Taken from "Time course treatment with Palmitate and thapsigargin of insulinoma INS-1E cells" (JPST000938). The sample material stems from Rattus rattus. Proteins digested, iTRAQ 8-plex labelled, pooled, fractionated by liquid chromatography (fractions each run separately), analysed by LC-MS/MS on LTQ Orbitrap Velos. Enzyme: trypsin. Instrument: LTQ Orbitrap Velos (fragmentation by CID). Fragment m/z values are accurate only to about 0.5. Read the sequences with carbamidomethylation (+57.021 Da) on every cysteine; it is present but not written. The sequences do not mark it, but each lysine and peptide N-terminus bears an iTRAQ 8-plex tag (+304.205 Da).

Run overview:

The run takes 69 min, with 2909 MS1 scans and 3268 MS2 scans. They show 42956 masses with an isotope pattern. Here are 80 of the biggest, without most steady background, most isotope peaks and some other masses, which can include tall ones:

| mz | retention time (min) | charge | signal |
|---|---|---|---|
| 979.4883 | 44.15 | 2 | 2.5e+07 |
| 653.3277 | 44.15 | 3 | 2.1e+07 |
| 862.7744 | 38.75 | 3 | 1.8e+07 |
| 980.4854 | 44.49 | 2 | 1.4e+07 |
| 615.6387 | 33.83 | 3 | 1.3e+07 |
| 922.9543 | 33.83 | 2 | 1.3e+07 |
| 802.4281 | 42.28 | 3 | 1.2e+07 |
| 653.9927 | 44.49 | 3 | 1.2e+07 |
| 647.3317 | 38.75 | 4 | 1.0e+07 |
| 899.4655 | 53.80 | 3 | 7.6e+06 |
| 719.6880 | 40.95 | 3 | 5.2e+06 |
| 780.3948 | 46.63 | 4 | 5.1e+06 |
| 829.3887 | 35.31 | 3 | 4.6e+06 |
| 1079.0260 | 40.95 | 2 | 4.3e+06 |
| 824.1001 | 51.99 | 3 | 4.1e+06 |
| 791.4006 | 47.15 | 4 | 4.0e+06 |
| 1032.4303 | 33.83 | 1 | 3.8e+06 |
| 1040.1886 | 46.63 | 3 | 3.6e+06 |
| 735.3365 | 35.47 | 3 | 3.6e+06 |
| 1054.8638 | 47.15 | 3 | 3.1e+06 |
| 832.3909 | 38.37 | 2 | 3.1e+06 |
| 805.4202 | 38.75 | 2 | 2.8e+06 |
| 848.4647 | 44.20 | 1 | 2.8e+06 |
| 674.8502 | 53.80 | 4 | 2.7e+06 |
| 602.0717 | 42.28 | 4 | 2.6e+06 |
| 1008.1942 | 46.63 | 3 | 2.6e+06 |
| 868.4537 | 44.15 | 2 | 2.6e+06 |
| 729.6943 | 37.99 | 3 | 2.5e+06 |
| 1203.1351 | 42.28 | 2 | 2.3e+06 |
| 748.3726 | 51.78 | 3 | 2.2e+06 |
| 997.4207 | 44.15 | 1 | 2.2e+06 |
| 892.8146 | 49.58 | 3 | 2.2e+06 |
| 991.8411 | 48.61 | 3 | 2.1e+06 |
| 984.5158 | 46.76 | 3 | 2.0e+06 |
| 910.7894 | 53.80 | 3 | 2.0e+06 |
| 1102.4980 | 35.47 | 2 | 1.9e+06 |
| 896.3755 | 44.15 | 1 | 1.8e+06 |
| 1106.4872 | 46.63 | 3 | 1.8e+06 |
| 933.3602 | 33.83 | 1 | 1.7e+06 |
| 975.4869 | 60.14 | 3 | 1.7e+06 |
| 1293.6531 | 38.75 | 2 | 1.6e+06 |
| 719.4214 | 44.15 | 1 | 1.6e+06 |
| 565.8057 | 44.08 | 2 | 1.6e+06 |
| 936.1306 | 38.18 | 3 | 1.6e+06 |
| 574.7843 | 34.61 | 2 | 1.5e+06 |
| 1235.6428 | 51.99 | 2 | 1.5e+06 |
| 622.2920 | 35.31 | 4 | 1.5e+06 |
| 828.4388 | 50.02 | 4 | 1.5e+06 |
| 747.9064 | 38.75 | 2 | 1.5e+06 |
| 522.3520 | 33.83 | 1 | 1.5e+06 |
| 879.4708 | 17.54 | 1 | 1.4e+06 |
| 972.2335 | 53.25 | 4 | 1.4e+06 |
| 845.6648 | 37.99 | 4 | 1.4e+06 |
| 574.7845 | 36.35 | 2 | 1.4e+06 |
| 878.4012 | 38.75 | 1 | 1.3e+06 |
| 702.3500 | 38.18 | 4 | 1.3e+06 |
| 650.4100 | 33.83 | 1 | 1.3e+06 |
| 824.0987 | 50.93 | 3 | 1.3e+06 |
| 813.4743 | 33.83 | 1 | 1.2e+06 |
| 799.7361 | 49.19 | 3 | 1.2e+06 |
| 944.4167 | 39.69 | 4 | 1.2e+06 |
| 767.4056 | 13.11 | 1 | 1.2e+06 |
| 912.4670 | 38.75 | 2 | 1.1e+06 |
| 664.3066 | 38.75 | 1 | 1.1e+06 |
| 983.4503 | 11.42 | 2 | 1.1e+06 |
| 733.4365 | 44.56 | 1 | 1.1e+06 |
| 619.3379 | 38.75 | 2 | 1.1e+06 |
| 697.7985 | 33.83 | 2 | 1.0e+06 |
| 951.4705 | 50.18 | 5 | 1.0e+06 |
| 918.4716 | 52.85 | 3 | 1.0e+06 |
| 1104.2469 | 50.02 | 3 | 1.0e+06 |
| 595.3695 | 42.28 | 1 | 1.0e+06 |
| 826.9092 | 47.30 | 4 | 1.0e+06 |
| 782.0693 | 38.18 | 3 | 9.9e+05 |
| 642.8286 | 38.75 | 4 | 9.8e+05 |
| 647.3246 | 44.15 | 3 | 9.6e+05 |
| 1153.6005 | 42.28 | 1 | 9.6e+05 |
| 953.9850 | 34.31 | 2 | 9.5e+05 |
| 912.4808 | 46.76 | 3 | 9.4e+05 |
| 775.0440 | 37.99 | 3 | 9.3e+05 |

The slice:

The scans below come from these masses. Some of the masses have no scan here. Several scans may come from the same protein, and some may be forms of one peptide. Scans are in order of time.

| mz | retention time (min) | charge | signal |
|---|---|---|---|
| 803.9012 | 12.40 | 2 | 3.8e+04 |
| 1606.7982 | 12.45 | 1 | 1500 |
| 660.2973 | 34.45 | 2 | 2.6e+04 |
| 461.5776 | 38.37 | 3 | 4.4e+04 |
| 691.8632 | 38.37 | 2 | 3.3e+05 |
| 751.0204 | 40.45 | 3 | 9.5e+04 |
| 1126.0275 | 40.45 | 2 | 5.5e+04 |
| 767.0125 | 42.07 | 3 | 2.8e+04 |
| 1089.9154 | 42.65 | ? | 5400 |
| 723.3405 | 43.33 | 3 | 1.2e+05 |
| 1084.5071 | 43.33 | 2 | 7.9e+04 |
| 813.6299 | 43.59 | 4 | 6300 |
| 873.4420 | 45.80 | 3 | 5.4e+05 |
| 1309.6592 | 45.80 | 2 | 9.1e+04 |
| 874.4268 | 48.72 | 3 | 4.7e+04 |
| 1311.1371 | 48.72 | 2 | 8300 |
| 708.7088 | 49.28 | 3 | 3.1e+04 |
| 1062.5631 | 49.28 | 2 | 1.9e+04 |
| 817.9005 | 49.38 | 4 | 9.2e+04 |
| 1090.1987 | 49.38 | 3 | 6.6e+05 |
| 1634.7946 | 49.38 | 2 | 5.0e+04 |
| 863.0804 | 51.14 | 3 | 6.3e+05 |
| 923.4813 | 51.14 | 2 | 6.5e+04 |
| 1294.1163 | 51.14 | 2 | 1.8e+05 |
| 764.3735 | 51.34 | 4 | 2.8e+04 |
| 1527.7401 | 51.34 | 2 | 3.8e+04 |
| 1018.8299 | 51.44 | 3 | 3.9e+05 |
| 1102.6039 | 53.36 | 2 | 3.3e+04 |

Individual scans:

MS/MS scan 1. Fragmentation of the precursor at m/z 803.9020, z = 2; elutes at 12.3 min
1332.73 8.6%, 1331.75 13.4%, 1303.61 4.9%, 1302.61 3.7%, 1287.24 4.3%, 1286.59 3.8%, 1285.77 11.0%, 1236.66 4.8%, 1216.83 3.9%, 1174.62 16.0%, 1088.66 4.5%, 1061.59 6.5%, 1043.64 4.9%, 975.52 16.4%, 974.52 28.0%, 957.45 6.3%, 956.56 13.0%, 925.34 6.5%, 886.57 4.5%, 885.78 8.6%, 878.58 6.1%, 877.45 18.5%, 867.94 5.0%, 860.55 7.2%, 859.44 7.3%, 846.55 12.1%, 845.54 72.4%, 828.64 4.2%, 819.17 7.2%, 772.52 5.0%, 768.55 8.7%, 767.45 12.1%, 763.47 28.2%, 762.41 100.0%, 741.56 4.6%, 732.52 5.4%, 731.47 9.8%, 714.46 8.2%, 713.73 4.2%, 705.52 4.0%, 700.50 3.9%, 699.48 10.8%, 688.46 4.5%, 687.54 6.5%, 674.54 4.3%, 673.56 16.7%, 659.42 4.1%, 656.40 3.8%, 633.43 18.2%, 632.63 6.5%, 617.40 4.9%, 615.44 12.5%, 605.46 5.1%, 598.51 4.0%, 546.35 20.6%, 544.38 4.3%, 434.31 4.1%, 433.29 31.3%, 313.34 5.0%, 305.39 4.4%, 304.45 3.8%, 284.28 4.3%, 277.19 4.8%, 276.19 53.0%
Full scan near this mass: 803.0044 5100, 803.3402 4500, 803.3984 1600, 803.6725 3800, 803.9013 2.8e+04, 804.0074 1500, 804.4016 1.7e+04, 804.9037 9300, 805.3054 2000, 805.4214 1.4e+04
Peak assignments: 276.19 is y2 +TR; 705.52 is y6; 762.41 is y7 +G; 877.45 is y8 +N[+0.9840]; 974.52 is y9 +P; 1061.59 is y10 +S; 1174.62 is y11 +L; 433.29 is b1 +Q; 546.35 is b2 +L; 633.43 is b3 +S; 845.54 is b5 +PN[+0.9840]; 1331.75 is b10; 859.44 is y8-H2O; 956.56 is y9-H2O; 615.44 is b3-H2O; 828.64 is b5-NH3; 605.46 is a3; 434.31 is b1 M+1; 763.47 is y7 M+1; 846.55 is b5 M+1; 878.58 is y8 M+1; 975.52 is y9 M+1; 1332.73 is b10 M+1
Possible peptides:
1. QLSPN[+0.9840]GGQEDTR, probability 99%

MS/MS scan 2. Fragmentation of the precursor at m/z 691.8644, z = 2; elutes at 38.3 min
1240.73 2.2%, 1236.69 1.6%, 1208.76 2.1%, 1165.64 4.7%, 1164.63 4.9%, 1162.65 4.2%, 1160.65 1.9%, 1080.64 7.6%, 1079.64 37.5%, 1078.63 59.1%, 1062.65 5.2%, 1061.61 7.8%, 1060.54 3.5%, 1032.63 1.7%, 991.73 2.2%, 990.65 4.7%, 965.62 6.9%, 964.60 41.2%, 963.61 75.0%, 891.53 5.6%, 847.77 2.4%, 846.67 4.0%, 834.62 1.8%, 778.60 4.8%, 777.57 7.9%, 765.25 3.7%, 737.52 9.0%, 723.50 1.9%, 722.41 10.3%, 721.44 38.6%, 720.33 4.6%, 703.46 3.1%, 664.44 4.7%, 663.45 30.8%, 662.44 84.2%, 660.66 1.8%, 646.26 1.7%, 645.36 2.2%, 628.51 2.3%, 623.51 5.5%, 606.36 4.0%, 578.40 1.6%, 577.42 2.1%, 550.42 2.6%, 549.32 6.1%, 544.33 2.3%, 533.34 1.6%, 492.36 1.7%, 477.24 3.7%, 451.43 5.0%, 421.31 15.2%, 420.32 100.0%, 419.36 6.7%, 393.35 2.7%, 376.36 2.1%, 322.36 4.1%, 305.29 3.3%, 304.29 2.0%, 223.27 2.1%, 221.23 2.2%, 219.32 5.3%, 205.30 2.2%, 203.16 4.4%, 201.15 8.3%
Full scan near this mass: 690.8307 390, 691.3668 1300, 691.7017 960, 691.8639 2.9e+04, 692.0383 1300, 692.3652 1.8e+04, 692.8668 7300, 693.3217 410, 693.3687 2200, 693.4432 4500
Peak assignments: 322.36 is y2 +FR; 393.35 is y3 +A; 492.36 is y4 +V; 549.32 is y5 +G; 662.44 is y6 +L; 777.57 is y7 +D; 963.61 is y9 +GE; 420.32 is b1 +N[+0.9840]; 477.24 is b2 +G; 606.36 is b3 +E; 721.44 is b4 +D; 891.53 is b6 +LG; 990.65 is b7 +V; 1061.61 is b8 +A; 1208.76 is b9 +F; 304.29 is y2-H2O; 305.29 is y2-NH3; 376.36 is y3-NH3; 645.36 is y6-NH3; 703.46 is b4-H2O; 421.31 is b1 M+1; 550.42 is y5 M+1; 663.45 is y6 M+1; 722.41 is b4 M+1; 778.60 is y7 M+1; 964.60 is y9 M+1; 991.73 is b7 M+1; 1062.65 is b8 M+1
Possible peptides:
1. N[+0.9840]GEDLGVAFR, probability 98%

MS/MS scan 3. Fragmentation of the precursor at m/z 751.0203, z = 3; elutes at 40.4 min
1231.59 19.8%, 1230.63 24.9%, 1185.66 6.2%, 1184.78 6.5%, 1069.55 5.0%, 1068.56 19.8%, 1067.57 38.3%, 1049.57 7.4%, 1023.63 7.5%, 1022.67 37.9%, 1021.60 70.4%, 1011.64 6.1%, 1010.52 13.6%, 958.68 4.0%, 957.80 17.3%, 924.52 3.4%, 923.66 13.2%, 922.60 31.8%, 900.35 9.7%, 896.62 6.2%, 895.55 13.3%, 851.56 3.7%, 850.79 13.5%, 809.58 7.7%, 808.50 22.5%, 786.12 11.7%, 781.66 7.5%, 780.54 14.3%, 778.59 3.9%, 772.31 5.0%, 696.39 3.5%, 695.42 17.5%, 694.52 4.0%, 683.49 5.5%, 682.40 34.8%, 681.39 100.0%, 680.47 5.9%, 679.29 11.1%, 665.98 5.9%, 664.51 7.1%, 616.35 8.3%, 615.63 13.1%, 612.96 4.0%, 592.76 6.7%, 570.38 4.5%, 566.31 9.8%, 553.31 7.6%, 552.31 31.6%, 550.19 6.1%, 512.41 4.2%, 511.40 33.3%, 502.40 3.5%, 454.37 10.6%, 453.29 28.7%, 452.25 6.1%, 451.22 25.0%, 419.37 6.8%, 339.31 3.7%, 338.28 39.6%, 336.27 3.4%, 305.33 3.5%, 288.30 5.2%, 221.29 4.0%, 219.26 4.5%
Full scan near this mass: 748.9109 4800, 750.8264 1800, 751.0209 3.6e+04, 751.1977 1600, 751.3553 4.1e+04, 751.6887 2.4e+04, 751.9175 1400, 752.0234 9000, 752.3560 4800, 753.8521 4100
Peak assignments: 338.28 is y2 +YR; 453.29 is y3 +D; 552.31 is y4 +V; 681.39 is y5 +E; 895.55 is y7 +DV; 1010.52 is y8 +D; 1067.57 is y9 +G; 1230.63 is y10 +Y; 615.63 is y10^2+; 419.37 is b1 +N; 566.31 is b2 +M[+15.9949]; 695.42 is b3 +E; 808.50 is b4 +L; 922.60 is b5 +N; 1021.60 is b6 +V; 511.40 is b6^2+; 1184.78 is b7 +Y; 679.29 is b9^2+ +GD; 786.12 is b11^2+ +DV; 850.79 is b12^2+ +E; 900.35 is b13^2+ +V; 957.80 is b14^2+ +D; 1049.57 is y9-H2O; 780.54 is y6 or a4; 454.37 is y3 M+1; 553.31 is y4 M+1; 682.40 is y5 M+1; 696.39 is b3 M+1; 809.58 is b4 M+1; 896.62 is y7 M+1; 923.66 is b5 M+1; 1011.64 is y8 M+1; 1022.67 is b6 M+1; 1068.56 is y9 M+1; 1231.59 is y10 M+1
Possible peptides:
1. NM[+15.9949]ELNVYGDDVEVDYR, probability 99%

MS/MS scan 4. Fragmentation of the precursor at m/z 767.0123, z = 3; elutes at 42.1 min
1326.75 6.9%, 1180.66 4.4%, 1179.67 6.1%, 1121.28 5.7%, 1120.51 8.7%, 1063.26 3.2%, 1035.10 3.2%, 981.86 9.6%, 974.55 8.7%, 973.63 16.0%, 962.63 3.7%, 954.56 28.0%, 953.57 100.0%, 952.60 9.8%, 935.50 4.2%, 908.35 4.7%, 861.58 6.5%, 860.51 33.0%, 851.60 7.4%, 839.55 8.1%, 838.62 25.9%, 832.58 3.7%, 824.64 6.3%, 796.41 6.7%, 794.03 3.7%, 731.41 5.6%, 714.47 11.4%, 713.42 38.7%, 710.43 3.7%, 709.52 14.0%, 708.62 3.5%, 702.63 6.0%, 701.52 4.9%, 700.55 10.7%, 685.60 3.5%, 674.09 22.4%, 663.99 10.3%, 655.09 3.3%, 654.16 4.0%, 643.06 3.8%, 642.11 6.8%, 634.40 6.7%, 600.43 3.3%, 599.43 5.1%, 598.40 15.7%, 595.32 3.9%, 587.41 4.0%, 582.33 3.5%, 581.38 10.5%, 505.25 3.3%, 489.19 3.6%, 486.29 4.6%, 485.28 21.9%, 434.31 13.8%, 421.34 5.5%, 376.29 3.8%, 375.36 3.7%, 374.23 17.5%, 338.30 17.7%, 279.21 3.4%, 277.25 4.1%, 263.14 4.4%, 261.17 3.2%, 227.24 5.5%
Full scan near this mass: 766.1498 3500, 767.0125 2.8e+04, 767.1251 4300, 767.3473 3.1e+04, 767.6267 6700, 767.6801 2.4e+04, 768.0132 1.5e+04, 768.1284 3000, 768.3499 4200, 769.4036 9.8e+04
Peak assignments: 338.30 is y2 +YR; 485.28 is y3 +M[+15.9949]; 598.40 is y4 +L; 713.42 is y5 +D; 1120.51 is y8 +M[+31.9898]LM; 674.09 is y10^2+ +PE; 731.41 is y11^2+ +D; 434.31 is b1 +E; 709.52 is b3 +FQ; 838.62 is b4 +E; 953.57 is b5 +D; 1179.67 is b7 +PE; 794.03 is b10^2+ +M[+31.9898]LM; 981.86 is b13^2+ +DLM[+15.9949]; 1063.26 is b14^2+ +Y; 935.50 is b5-H2O; 581.38 is b2 or y4-NH3; 486.29 is y3 M+1; 599.43 is y4 M+1; 710.43 is b3 M+1; 714.47 is y5 M+1; 839.55 is b4 M+1; 954.56 is b5 M+1; 1180.66 is b7 M+1
Possible peptides:
1. EFQEDPEM[+31.9898]LMDLM[+15.9949]YR, probability 60%
2. EFQEDPEMLM[+31.9898]DLM[+15.9949]YR, probability 30%
The peaks do not settle the modification site.

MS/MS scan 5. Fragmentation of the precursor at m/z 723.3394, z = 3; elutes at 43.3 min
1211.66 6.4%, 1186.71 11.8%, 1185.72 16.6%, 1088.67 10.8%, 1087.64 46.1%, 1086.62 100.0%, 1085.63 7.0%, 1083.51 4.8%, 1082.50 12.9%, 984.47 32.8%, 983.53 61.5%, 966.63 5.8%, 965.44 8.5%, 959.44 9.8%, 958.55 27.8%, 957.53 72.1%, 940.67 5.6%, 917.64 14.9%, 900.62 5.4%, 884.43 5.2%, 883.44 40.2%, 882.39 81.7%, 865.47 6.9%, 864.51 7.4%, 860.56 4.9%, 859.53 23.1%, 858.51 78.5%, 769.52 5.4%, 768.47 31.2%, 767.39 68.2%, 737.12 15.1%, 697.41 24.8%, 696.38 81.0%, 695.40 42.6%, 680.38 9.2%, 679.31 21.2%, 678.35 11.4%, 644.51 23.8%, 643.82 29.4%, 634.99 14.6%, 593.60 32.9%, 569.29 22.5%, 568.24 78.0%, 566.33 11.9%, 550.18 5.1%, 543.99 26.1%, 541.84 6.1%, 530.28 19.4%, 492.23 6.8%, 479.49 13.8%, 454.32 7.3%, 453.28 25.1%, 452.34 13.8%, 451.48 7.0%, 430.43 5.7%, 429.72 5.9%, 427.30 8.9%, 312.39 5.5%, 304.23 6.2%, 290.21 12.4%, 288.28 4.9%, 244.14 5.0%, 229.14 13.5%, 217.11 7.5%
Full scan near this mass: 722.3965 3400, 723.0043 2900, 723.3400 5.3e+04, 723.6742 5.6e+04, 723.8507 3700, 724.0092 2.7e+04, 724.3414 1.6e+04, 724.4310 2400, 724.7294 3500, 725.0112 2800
Peak assignments: 290.21 is y2 +DR; 453.28 is y3 +Y; 568.24 is y4 +D; 696.38 is y5 +Q; 767.39 is y6 +A; 882.39 is y7 +D; 983.53 is y8 +T; 492.23 is y8^2+; 1082.50 is y9 +V; 541.84 is y9^2+; 1211.66 is y10 +E; 452.34 is b1 +F; 566.33 is b2 +N; 695.40 is b3 +E; 957.53 is b5 +YV; 479.49 is b5^2+; 1086.62 is b6 +E; 543.99 is b6^2+; 1185.72 is b7 +V; 593.60 is b7^2+; 643.82 is b8^2+ +T; 737.12 is b10^2+ +DA; 679.31 is y5-NH3; 864.51 is y7-H2O; 965.44 is y8-H2O; 634.99 is b8-H2O^2+; 678.35 is y5-H2O or b3-NH3; 858.51 is b4 or b12^2+; 454.32 is y3 M+1; 569.29 is y4 M+1; 680.38 is y5-NH3 M+1; 697.41 is y5 M+1; 768.47 is y6 M+1; 883.44 is y7 M+1; 958.55 is b5 M+1; 966.63 is y8-H2O M+1; 984.47 is y8 M+1; 1083.51 is y9 M+1; 1087.64 is b6 M+1; 1186.71 is b7 M+1
Possible peptides:
1. FNEYVEVTDAQDYDR, probability 99%

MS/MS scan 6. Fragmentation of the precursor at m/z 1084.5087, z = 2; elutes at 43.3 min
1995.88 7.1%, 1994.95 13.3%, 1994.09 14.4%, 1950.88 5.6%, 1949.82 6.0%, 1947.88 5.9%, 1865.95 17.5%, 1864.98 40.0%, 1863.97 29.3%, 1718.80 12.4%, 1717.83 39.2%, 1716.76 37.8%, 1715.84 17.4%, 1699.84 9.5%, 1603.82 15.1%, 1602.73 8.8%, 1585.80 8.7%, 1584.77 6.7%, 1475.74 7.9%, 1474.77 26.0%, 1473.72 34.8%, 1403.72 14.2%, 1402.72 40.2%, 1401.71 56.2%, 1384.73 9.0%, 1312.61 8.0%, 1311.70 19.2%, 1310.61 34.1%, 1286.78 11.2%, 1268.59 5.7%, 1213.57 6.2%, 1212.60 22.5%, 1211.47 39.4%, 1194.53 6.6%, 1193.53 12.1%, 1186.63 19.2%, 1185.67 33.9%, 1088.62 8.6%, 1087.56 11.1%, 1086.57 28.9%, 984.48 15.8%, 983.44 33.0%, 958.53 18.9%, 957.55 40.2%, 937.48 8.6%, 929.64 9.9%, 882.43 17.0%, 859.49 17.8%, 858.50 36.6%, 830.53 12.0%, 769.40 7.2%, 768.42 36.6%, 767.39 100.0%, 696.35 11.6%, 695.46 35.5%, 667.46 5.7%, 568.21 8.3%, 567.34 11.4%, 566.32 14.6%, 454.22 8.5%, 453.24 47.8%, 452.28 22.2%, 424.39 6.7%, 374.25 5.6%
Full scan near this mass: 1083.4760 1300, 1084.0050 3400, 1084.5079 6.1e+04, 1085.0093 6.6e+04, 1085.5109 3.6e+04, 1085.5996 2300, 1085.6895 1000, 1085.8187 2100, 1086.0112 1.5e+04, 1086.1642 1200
Same neutral mass as scan 5, at another charge and at about the same time. The peaks in common include scan 5's b6, b7, y3, y5, y6, y7, y8 and y10.
Peak assignments: 453.24 is y3 +YDR; 696.35 is y5 +QD; 767.39 is y6 +A; 882.43 is y7 +D; 983.44 is y8 +T; 1211.47 is y10 +EV; 1310.61 is y11 +V; 1473.72 is y12 +Y; 1602.73 is y13 +E; 1716.76 is y14 +N; 452.28 is b1 +F; 566.32 is b2 +N; 695.46 is b3 +E; 858.50 is b4 +Y; 957.55 is b5 +V; 1086.57 is b6 +E; 1185.67 is b7 +V; 1286.78 is b8 +T; 1401.71 is b9 +D; 1715.84 is b12 +AQD; 1193.53 is y10-H2O; 1584.77 is y13-H2O; 1268.59 is b8-H2O; 1384.73 is b9-NH3; 424.39 is a1; 667.46 is a3; 830.53 is a4; 929.64 is a5; 454.22 is y3 M+1; 768.42 is y6 M+1; 859.49 is b4 M+1; 958.53 is b5 M+1; 984.48 is y8 M+1; 1087.56 is b6 M+1; 1186.63 is b7 M+1; 1212.60 is y10 M+1; 1311.70 is y11 M+1; 1402.72 is b9 M+1; 1474.77 is y12 M+1; 1717.83 is y14 M+1
Possible peptides:
1. FNEYVEVTDAQDYDR, probability 99%

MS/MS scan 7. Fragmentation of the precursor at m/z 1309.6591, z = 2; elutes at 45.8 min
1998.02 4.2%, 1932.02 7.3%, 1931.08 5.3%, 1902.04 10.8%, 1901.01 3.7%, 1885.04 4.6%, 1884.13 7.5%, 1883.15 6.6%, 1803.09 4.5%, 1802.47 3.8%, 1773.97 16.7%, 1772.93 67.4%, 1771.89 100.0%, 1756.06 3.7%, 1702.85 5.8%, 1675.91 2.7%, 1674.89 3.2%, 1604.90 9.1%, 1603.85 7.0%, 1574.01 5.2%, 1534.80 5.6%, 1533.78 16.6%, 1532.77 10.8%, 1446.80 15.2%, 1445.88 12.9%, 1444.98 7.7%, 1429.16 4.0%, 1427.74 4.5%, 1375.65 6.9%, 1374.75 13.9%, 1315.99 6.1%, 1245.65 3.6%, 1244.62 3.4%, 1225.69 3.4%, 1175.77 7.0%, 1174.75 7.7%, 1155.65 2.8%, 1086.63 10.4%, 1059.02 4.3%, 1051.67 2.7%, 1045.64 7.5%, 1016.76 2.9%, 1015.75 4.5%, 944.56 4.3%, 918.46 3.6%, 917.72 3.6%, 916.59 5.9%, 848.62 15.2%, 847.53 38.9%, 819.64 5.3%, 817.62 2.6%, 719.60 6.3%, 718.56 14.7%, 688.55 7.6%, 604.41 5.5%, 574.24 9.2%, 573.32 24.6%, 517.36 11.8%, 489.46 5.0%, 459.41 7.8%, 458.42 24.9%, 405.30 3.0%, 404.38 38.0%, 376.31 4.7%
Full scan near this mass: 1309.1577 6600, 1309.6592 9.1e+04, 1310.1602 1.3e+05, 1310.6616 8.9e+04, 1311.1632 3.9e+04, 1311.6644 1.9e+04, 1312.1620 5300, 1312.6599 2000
Peak assignments: 458.42 is y4; 573.32 is y5 +D; 688.55 is y6 +D; 817.62 is y7 +E; 1045.64 is y9 +EV; 1174.75 is y10 +E; 1374.75 is y12 +AE; 1445.88 is y13 +A; 1532.77 is y14 +S; 1603.85 is y15 +A; 1674.89 is y16 +A; 1771.89 is y17 +P; 1901.01 is y18 +E; 1051.67 is y20^2+ +SN; 404.38 is b1 +V; 517.36 is b2 +L; 604.41 is b3 +S; 718.56 is b4 +N; 847.53 is b5 +E; 944.56 is b6 +P; 1015.75 is b7 +A; 1086.63 is b8 +A; 1244.62 is b10 +SA; 1315.99 is b11 +A; 1444.98 is b12 +E; 1574.01 is b13 +E; 1702.85 is b14 +E; 1931.08 is b16 +VE; 1883.15 is y18-H2O; 1998.02 is y19-NH3; 1155.65 is b9-H2O; 376.31 is a1; 489.46 is a2; 819.64 is a5; 405.30 is b1 M+1; 459.41 is y4 M+1; 574.24 is y5 M+1; 719.60 is b4 M+1; 848.62 is b5 M+1; 1016.76 is b7 M+1; 1175.77 is y10 M+1; 1375.65 is y12 M+1; 1675.91 is y16 M+1; 1772.93 is y17 M+1; 1884.13 is y18-H2O M+1; 1932.02 is b16 M+1
Possible peptides:
1. VLSNEPAASAAEEEVEDDALVR, probability 99%

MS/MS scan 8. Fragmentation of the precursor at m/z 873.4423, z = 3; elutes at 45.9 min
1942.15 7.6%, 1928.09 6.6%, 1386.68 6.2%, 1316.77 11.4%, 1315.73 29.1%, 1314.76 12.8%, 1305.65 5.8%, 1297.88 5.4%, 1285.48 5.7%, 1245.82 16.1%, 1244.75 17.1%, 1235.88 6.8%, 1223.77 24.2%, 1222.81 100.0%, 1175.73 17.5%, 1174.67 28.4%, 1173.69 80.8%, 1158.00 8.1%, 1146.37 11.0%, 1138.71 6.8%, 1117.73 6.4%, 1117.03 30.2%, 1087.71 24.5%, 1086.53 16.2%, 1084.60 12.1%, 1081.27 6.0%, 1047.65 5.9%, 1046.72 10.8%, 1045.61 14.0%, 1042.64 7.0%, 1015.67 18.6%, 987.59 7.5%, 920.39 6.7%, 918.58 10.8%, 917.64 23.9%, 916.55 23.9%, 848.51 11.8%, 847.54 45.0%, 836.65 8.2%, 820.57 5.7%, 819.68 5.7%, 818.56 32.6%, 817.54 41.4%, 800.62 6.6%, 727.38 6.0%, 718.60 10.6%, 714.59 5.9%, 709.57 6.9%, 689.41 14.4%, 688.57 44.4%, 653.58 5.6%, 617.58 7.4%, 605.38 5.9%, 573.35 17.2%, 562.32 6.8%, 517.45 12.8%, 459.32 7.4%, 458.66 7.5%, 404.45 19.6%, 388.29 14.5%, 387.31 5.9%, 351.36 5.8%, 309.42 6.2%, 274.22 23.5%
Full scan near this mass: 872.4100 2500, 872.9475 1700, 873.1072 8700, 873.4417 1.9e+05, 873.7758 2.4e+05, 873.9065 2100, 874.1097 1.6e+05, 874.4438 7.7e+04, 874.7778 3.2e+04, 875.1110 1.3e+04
The same neutral mass as scan 7, at another charge and at about the same time. The peaks in common include that scan's b8, b10, b11, y5, y6, y7, y9 and y10.
Peak assignments: 274.22 is y2 +VR; 387.31 is y3 +L; 573.35 is y5 +DA; 688.57 is y6 +D; 817.54 is y7 +E; 916.55 is y8 +V; 1045.61 is y9 +E; 1174.67 is y10 +E; 404.45 is b1 +V; 517.45 is b2 +L; 718.60 is b4 +SN; 847.54 is b5 +E; 1015.67 is b7 +PA; 1086.53 is b8 +A; 1173.69 is b9 +S; 1244.75 is b10 +A; 1315.73 is b11 +A; 1081.27 is b18^2+; 1222.81 is b21^2+ +ALV; 1042.64 is y20-H2O^2+; 987.59 is a7; 689.41 is y6 M+1; 848.51 is b5 M+1; 1046.72 is y9 M+1; 1175.73 is y10 M+1; 1245.82 is b10 M+1; 1316.77 is b11 M+1
Possible peptides:
1. VLSNEPAASAAEEEVEDDALVR, probability 99%

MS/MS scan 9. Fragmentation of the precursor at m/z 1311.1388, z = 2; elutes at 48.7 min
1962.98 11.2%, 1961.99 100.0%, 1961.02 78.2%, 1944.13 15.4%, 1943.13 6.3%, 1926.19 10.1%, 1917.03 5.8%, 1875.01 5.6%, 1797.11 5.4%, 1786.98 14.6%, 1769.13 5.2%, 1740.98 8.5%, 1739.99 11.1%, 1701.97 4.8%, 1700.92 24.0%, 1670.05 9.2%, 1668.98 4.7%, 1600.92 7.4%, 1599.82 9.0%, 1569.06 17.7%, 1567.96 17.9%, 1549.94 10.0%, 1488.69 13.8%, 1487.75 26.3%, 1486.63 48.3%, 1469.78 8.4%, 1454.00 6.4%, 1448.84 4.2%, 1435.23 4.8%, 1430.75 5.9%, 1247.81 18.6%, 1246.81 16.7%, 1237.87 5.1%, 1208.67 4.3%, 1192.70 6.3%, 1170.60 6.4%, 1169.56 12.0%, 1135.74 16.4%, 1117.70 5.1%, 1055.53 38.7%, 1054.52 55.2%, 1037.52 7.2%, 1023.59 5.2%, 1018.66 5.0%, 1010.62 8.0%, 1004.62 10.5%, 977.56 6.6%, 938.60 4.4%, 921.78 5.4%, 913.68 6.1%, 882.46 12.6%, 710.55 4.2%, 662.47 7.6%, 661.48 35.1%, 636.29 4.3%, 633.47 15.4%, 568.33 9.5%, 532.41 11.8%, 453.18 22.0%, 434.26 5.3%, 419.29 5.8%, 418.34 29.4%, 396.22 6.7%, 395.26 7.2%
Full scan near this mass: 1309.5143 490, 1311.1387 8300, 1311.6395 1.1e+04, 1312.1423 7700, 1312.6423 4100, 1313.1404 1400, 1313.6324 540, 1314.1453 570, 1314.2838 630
Peak assignments: 453.18 is y3 +YDR; 568.33 is y4 +D; 882.46 is y7 +GQE; 1054.52 is y9 +TA; 1169.56 is y10 +D; 1486.63 is y13 +GLF; 1599.82 is y14 +L; 1700.92 is y15 +T; 1961.02 is y17 +PY; 418.34 is b1 +I; 532.41 is b3 +GG; 661.48 is b4 +E; 1135.74 is b8; 1192.70 is b9 +G; 1567.96 is b12 +LFD; 1668.98 is b13 +T; 1739.99 is b14 +A; 1797.11 is b15 +G; 1037.52 is y9-NH3; 1469.78 is y13-NH3; 1004.62 is b7-H2O; 1117.70 is b8-H2O; 1549.94 is b12-H2O; 633.47 is a4; 419.29 is b1 M+1; 662.47 is b4 M+1; 1055.53 is y9 M+1; 1170.60 is y10 M+1; 1487.75 is y13 M+1; 1569.06 is b12 M+1; 1600.92 is y14 M+1; 1701.97 is y15 M+1; 1740.98 is b14 M+1; 1961.99 is y17 M+1
Possible peptides:
1. IGGEPYTLGLFDTAGQEDYDR, probability 99%

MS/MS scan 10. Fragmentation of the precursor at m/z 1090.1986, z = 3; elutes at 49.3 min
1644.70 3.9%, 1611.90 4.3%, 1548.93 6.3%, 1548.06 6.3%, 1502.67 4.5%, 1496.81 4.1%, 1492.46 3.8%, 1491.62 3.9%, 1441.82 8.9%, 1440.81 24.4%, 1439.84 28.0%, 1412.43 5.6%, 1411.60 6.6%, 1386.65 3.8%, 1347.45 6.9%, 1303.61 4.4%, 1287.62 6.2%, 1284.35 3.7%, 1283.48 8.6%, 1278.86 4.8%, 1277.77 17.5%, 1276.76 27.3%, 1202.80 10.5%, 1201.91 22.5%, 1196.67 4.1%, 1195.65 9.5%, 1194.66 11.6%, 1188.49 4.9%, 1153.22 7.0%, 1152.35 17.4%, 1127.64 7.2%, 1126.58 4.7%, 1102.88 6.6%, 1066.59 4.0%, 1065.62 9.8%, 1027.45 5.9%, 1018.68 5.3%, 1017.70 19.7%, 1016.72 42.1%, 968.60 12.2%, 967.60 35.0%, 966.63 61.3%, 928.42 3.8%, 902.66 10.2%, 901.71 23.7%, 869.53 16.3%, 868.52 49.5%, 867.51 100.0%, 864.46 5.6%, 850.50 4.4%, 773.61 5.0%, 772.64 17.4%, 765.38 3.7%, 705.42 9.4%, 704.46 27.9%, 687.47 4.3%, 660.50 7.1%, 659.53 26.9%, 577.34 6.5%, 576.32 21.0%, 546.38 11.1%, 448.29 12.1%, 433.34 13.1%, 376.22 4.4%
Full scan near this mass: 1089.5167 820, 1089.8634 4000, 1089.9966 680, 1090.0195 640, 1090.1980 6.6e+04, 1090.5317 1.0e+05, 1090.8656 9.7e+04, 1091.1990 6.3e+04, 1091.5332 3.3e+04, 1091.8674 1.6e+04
Peak assignments: 448.29 is y3 +CLR; 576.32 is y4 +Q; 704.46 is y5 +Q; 867.51 is y6 +Y; 966.63 is y7 +V; 1065.62 is y8 +V; 1194.66 is y9 +E; 433.34 is b1 +Q; 546.38 is b2 +L; 659.53 is b3 +I; 901.71 is b5 +IE; 1016.72 is b6 +D; 1276.76 is b8 +PY; 1439.84 is b9 +Y; 1496.81 is b10 +G; 1152.35 is b17^2+; 1201.91 is b18^2+ +V; 1283.48 is b19^2+ +Y; 1347.45 is b20^2+ +Q; 687.47 is y5-NH3; 850.50 is y6-NH3; 772.64 is b4 or y12^2+; 577.34 is y4 M+1; 660.50 is b3 M+1; 705.42 is y5 M+1; 868.52 is y6 M+1; 902.66 is b5 M+1; 967.60 is y7 M+1; 1017.70 is b6 M+1; 1066.59 is y8 M+1; 1195.65 is y9 M+1; 1277.77 is b8 M+1; 1440.81 is b9 M+1
Possible peptides:
1. QLIIEDPYYGNDSDFEVVYQQCLR, probability 99%

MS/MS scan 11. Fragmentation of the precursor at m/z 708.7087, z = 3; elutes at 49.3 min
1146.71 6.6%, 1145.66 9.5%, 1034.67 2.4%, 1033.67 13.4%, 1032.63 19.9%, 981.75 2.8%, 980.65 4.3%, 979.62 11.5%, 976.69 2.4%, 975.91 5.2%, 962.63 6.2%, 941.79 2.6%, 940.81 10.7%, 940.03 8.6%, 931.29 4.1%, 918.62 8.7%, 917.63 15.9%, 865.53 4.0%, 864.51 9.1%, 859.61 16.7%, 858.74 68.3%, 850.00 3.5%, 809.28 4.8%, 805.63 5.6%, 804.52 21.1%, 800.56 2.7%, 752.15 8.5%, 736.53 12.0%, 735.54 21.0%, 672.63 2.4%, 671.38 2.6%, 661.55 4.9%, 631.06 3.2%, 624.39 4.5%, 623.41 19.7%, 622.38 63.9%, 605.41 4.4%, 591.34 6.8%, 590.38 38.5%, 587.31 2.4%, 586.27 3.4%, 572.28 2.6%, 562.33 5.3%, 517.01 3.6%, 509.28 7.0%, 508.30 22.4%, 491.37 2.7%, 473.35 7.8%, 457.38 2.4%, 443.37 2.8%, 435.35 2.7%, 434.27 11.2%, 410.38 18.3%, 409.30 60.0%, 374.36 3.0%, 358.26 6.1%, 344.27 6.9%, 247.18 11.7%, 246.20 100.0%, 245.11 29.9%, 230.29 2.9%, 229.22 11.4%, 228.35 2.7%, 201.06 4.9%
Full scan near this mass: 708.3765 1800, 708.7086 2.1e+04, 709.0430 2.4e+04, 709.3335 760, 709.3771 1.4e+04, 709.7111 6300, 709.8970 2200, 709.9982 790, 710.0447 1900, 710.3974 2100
Peak assignments: 246.20 is y2 +AR; 409.30 is y3 +Y; 508.30 is y4 +V; 622.38 is y5 +N; 735.54 is y6 +L; 864.51 is y7 +E; 979.62 is y8 +D; 434.27 is b1 +E; 491.37 is b2 +G; 590.38 is b3 +V; 804.52 is b5 +VD; 917.63 is b6 +L; 1032.63 is b7 +D; 1145.66 is b8 +L; 631.06 is b9^2+ +D; 752.15 is b11^2+ +EL; 858.74 is b13^2+ +NV; 940.03 is b14^2+ +Y; 229.22 is y2-NH3; 605.41 is y5-NH3; 473.35 is b2-H2O; 671.38 is b4-H2O; 562.33 is a3; 410.38 is y3 M+1; 435.35 is b1 M+1; 509.28 is y4 M+1; 591.34 is b3 M+1; 623.41 is y5 M+1; 736.53 is y6 M+1; 805.63 is b5 M+1; 865.53 is y7 M+1; 918.62 is b6 M+1; 980.65 is y8 M+1; 1033.67 is b7 M+1; 1146.71 is b8 M+1
Possible peptides:
1. EGVVDLDLDELNVYAR, probability 99%

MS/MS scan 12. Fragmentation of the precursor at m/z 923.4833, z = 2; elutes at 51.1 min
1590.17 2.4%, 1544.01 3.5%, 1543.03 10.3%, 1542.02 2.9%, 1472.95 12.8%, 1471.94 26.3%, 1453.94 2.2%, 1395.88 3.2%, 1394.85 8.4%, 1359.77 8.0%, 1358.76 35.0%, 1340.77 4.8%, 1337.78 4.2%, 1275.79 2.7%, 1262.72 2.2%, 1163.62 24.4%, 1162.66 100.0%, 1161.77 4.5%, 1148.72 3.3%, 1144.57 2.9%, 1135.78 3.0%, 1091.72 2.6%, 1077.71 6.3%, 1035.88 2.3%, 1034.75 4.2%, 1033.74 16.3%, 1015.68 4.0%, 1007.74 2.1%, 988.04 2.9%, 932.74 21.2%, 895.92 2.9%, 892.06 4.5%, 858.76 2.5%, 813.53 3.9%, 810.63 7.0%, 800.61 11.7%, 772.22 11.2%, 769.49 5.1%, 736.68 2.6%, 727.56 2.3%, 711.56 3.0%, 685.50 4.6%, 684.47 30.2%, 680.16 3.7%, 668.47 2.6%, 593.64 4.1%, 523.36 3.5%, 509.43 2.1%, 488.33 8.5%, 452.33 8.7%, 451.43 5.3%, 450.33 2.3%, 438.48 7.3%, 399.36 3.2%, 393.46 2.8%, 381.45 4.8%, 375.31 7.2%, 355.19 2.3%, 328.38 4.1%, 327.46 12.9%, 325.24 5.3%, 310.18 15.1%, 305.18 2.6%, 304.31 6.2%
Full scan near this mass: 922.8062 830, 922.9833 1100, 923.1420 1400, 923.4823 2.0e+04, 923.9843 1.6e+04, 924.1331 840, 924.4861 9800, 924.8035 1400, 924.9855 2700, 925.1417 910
Peak assignments: 304.31 is y3 +GLD; 375.31 is y4 +A; 488.33 is y5 +I; 684.47 is y7 +PV; 813.53 is y8 +E; 1077.71 is y10 +YT; 1337.78 is y12 +PY; 1394.85 is y13 +G; 452.33 is b1 +F; 509.43 is b2 +G; 769.49 is b4 +PY; 932.74 is b5 +Y; 1033.74 is b6 +T; 1162.66 is b7 +E; 1358.76 is b9 +PV; 1471.94 is b10 +I; 1543.03 is b11 +A; 1015.68 is b6-H2O; 1144.57 is b7-H2O; 1340.77 is b9-H2O; 1453.94 is b10-H2O; 685.50 is y7 M+1; 1034.75 is b6 M+1; 1163.62 is b7 M+1; 1359.77 is b9 M+1; 1395.88 is y13 M+1; 1472.95 is b10 M+1; 1544.01 is b11 M+1
Possible peptides:
1. FGPYYTEPVIAGLD, probability 99%

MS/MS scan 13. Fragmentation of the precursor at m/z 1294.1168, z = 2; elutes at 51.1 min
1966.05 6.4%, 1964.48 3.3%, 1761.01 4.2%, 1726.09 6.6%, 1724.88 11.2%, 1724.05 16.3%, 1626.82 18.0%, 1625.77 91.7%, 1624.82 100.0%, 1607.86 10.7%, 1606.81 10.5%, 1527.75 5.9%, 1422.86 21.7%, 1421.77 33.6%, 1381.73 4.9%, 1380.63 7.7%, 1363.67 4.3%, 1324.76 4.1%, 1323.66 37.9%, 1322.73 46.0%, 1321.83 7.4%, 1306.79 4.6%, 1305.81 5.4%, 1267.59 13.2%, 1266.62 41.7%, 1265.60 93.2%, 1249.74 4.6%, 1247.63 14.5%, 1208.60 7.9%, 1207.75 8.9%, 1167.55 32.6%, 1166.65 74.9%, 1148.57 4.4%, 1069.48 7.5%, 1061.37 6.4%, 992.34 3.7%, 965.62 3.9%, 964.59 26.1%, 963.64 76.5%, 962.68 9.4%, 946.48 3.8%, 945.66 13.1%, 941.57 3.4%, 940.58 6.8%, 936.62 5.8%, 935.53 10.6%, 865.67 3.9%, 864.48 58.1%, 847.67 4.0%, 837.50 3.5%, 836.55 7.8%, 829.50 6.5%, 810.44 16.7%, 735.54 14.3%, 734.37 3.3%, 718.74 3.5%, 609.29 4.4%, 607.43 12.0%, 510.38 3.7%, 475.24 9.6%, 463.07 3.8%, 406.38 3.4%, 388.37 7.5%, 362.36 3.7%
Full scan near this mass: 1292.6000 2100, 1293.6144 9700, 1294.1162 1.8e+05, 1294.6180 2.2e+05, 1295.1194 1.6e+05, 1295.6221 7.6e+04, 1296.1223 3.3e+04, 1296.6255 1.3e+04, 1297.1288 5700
Peak assignments: 609.29 is y5; 940.58 is y7 +LW[+31.9898]; 1069.48 is y8 +E; 1166.65 is y9 +P; 1265.60 is y10 +V; 1380.63 is y11 +D; 1527.75 is y12 +F; 1624.82 is y13 +P; 1724.05 is y14 +V; 406.38 is b1 +T; 607.43 is b3 +SN; 735.54 is b4 +Q; 864.48 is b5 +E; 963.64 is b6 +V; 1207.75 is b8 +PF; 1322.73 is b9 +D; 1421.77 is b10 +V; 1761.01 is b13 +PEL; 388.37 is y3-NH3; 810.44 is y6-NH3; 1148.57 is y9-H2O; 1247.63 is y10-H2O; 1363.67 is y11-NH3; 1606.81 is y13-H2O; 475.24 is b2-H2O; 945.66 is b6-H2O; 1305.81 is b9-NH3; 836.55 is a5; 935.53 is a6; 865.67 is b5 M+1; 941.57 is y7 M+1; 964.59 is b6 M+1; 1167.55 is y9 M+1; 1208.60 is b8 M+1; 1266.62 is y10 M+1; 1306.79 is b9-NH3 M+1; 1323.66 is b9 M+1; 1381.73 is y11 M+1; 1422.86 is b10 M+1; 1607.86 is y13-H2O M+1; 1625.77 is y13 M+1; 1724.88 is y14 M+1
Possible peptides:
1. TSNQEVPFDVPELW[+31.9898]FGDDR, probability 90%

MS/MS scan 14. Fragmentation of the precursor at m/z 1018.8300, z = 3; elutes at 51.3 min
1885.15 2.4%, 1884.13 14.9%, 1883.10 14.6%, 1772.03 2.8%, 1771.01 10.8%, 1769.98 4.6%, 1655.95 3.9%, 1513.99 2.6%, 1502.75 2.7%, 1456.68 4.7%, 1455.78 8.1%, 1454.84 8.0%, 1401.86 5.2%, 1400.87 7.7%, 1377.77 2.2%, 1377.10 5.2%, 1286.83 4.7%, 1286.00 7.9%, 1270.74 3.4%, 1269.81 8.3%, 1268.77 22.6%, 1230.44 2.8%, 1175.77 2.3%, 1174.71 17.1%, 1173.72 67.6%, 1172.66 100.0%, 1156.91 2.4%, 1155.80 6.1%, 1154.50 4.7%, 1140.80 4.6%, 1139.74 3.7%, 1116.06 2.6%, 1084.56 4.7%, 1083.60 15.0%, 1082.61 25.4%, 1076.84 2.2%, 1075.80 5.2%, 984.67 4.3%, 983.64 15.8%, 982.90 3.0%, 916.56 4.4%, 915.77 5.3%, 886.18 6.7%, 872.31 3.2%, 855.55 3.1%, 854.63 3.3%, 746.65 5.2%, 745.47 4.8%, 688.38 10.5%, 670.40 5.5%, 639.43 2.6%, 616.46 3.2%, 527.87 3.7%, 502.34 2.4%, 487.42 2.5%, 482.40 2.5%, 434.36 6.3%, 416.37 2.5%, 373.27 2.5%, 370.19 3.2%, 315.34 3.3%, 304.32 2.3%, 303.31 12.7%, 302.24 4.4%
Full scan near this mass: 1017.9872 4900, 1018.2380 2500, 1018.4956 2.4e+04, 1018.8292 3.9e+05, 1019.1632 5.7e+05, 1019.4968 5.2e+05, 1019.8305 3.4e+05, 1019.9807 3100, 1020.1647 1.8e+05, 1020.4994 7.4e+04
Peak assignments: 303.31 is y2 +QR; 416.37 is y3 +I; 487.42 is y4 +A; 616.46 is y5 +E; 745.47 is y6 +E; 373.27 is y6^2+; 915.77 is y8 +GL; 1075.80 is y9 +C; 1172.66 is y10 +P; 1400.87 is y12 +DL; 1513.99 is y13 +L; 434.36 is b1 +E; 854.63 is b4 +LCF; 983.64 is b5 +E; 1082.61 is b6 +V; 1139.74 is b7 +G; 1268.77 is b8 +E; 1454.84 is b10 +GE; 1769.98 is b13 +SLD; 1883.10 is b14 +L; 984.67 is b5 M+1; 1076.84 is y9 M+1; 1083.60 is b6 M+1; 1173.72 is y10 M+1; 1269.81 is b8 M+1; 1401.86 is y12 M+1; 1455.78 is b10 M+1; 1884.13 is b14 M+1
Possible peptides:
1. ELCFEVGEGESLDLPCGLEEAIQR, probability 99%

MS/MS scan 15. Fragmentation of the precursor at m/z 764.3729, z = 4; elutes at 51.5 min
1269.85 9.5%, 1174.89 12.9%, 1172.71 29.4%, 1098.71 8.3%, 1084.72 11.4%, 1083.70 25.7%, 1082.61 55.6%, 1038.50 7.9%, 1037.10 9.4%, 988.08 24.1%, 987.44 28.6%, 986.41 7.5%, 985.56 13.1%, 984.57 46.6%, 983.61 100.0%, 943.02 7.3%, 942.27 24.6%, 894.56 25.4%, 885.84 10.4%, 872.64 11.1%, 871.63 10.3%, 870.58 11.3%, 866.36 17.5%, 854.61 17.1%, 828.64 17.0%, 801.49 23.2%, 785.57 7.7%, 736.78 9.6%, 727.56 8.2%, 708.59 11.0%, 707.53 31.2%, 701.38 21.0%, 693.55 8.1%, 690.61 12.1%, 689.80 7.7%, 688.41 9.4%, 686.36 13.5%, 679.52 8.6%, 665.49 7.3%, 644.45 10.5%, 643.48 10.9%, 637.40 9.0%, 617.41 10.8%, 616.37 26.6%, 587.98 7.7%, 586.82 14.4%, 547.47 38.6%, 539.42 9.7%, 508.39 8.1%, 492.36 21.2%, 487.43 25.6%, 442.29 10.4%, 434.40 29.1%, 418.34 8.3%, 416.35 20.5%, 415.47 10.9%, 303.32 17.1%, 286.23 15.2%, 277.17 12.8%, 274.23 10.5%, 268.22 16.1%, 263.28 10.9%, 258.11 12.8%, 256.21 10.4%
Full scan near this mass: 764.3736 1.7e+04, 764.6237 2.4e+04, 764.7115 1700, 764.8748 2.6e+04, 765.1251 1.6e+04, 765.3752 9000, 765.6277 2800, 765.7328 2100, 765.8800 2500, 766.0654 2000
The same neutral mass as scan 14, at another charge and at about the same time. Shared peaks include scan 14's b4, b5, b6, y2, y3, y4, y5 and y10.
Peak assignments: 303.32 is y2 +QR; 416.35 is y3 +I; 487.43 is y4 +A; 616.37 is y5 +E; 1172.71 is y10; 643.48 is y11^2+ +L; 1174.89 is y21^2+; 434.40 is b1 +E; 547.47 is b2 +L; 707.53 is b3 +C; 854.61 is b4 +F; 983.61 is b5 +E; 1082.61 is b6 +V; 942.27 is b14^2+; 286.23 is y2-NH3; 679.52 is a3; 617.41 is y5 M+1; 708.59 is b3 M+1; 984.57 is b5 M+1; 1083.70 is b6 M+1
Possible peptides:
1. ELCFEVGEGESLDLPCGLEEAIQR, probability 99%

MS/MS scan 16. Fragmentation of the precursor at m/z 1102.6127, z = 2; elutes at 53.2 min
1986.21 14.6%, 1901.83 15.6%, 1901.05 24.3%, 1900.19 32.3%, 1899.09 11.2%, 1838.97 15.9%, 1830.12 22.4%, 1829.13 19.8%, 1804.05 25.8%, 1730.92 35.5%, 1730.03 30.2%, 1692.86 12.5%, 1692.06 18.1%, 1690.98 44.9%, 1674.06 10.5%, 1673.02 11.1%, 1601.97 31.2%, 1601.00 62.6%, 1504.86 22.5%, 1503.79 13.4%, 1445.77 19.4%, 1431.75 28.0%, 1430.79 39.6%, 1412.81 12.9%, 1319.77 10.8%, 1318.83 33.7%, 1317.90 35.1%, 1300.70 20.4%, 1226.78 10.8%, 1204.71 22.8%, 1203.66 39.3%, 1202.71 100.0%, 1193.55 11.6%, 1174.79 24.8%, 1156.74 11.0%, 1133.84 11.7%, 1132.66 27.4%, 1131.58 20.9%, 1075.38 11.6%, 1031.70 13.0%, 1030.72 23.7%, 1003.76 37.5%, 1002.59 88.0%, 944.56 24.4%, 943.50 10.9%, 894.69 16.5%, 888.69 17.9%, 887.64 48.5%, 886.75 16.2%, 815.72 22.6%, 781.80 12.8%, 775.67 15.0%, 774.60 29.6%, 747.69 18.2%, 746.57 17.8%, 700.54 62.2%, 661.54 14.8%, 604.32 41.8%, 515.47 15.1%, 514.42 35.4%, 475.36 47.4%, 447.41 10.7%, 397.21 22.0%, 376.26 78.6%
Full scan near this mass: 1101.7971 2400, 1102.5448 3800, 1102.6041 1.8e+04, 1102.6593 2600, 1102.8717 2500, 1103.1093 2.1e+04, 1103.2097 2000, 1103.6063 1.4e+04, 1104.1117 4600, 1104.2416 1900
Peak assignments: 514.42 is y4; 700.54 is y6 +AD; 815.72 is y7 +D; 886.75 is y8 +A; 943.50 is y9 +G; 1030.72 is y10 +S; 1131.58 is y11 +T; 1202.71 is y12 +A; 1317.90 is y13 +D; 1430.79 is y14 +L; 1601.00 is y16 +GL; 1730.03 is y17 +E; 1829.13 is y18 +V; 376.26 is b1 +A; 475.36 is b2 +V; 604.32 is b3 +E; 661.54 is b4 +G; 774.60 is b5 +L; 887.64 is b6 +L; 1002.59 is b7 +D; 1174.79 is b9 +AT; 1504.86 is b13; 1690.98 is b15 +AD; 1804.05 is b16 +L; 1300.70 is y13-NH3; 1412.81 is y14-H2O; 1156.74 is b9-H2O; 1673.02 is b15-H2O; 1899.09 is b17-H2O; 447.41 is a2; 746.57 is a5; 515.47 is y4 M+1; 775.67 is b5 M+1; 888.69 is b6 M+1; 1003.76 is b7 M+1; 1031.70 is y10 M+1; 1203.66 is y12 M+1; 1431.75 is y14 M+1; 1601.97 is y16 M+1; 1674.06 is b15-H2O M+1; 1692.06 is b15 M+1; 1730.92 is y17 M+1; 1830.12 is y18 M+1
Possible peptides:
1. AVEGLLDATSGADADLLLR, probability 90%

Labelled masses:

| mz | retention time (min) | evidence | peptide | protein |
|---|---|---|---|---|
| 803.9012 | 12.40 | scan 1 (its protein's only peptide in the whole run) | QLSPN[+0.9840]GGQEDTR | Mapk8ip3 (rests on one peptide) |
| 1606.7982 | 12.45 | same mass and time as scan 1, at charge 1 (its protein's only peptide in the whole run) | QLSPN[+0.9840]GGQEDTR | Mapk8ip3 (rests on one peptide) |
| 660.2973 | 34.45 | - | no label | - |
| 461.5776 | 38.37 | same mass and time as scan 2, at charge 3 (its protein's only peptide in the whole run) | N[+0.9840]GEDLGVAFR | Hnrnpul2 (rests on one peptide) |
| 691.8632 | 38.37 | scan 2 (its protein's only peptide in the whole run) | N[+0.9840]GEDLGVAFR | Hnrnpul2 (rests on one peptide) |
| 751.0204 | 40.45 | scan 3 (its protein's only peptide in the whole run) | NM[+15.9949]ELNVYGDDVEVDYR | Pigk (rests on one peptide) |
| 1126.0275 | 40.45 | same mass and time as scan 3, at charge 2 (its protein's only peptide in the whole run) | NM[+15.9949]ELNVYGDDVEVDYR | Pigk (rests on one peptide) |
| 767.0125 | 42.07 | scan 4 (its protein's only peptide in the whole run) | EFQEDPEM[+31.9898]LMDLM[+15.9949]YR (site uncertain) | Dock8 (rests on one peptide) |
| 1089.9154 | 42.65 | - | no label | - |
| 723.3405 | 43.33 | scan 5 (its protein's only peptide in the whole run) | FNEYVEVTDAQDYDR | Phactr4 (rests on one peptide) |
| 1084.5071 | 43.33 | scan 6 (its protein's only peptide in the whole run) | FNEYVEVTDAQDYDR | Phactr4 (rests on one peptide) |
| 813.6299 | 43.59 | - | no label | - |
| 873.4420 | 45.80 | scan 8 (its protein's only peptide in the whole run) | VLSNEPAASAAEEEVEDDALVR | Tbcd (rests on one peptide) |
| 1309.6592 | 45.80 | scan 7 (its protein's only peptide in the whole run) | VLSNEPAASAAEEEVEDDALVR | Tbcd (rests on one peptide) |
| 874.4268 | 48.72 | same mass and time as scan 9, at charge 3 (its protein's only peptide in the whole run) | IGGEPYTLGLFDTAGQEDYDR | Cdc42 (rests on one peptide) |
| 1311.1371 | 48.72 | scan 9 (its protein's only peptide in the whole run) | IGGEPYTLGLFDTAGQEDYDR | Cdc42 (rests on one peptide) |
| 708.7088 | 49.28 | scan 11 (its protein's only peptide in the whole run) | EGVVDLDLDELNVYAR | Mb21d2 (rests on one peptide) |
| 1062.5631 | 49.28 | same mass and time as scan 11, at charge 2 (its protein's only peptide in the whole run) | EGVVDLDLDELNVYAR | Mb21d2 (rests on one peptide) |
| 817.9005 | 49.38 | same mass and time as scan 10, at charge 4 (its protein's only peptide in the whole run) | QLIIEDPYYGNDSDFEVVYQQCLR | Acp1 (rests on one peptide) |
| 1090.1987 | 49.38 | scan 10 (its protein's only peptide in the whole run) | QLIIEDPYYGNDSDFEVVYQQCLR | Acp1 (rests on one peptide) |
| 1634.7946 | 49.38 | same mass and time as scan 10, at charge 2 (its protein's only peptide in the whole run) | QLIIEDPYYGNDSDFEVVYQQCLR | Acp1 (rests on one peptide) |
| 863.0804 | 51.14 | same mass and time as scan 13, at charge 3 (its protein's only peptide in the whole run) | TSNQEVPFDVPELW[+31.9898]FGDDR | Lrpprc (rests on one peptide) |
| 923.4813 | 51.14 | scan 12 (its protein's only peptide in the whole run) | FGPYYTEPVIAGLD | Psmb3 (rests on one peptide) |
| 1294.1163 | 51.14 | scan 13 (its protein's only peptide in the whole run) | TSNQEVPFDVPELW[+31.9898]FGDDR | Lrpprc (rests on one peptide) |
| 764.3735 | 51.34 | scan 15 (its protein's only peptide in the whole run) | ELCFEVGEGESLDLPCGLEEAIQR | Fkbp4 (rests on one peptide) |
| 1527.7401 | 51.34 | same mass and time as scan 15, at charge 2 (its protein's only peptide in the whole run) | ELCFEVGEGESLDLPCGLEEAIQR | Fkbp4 (rests on one peptide) |
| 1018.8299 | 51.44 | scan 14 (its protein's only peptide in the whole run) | ELCFEVGEGESLDLPCGLEEAIQR | Fkbp4 (rests on one peptide) |
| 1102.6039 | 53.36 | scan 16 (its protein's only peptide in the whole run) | AVEGLLDATSGADADLLLR | Cnot1 (rests on one peptide) |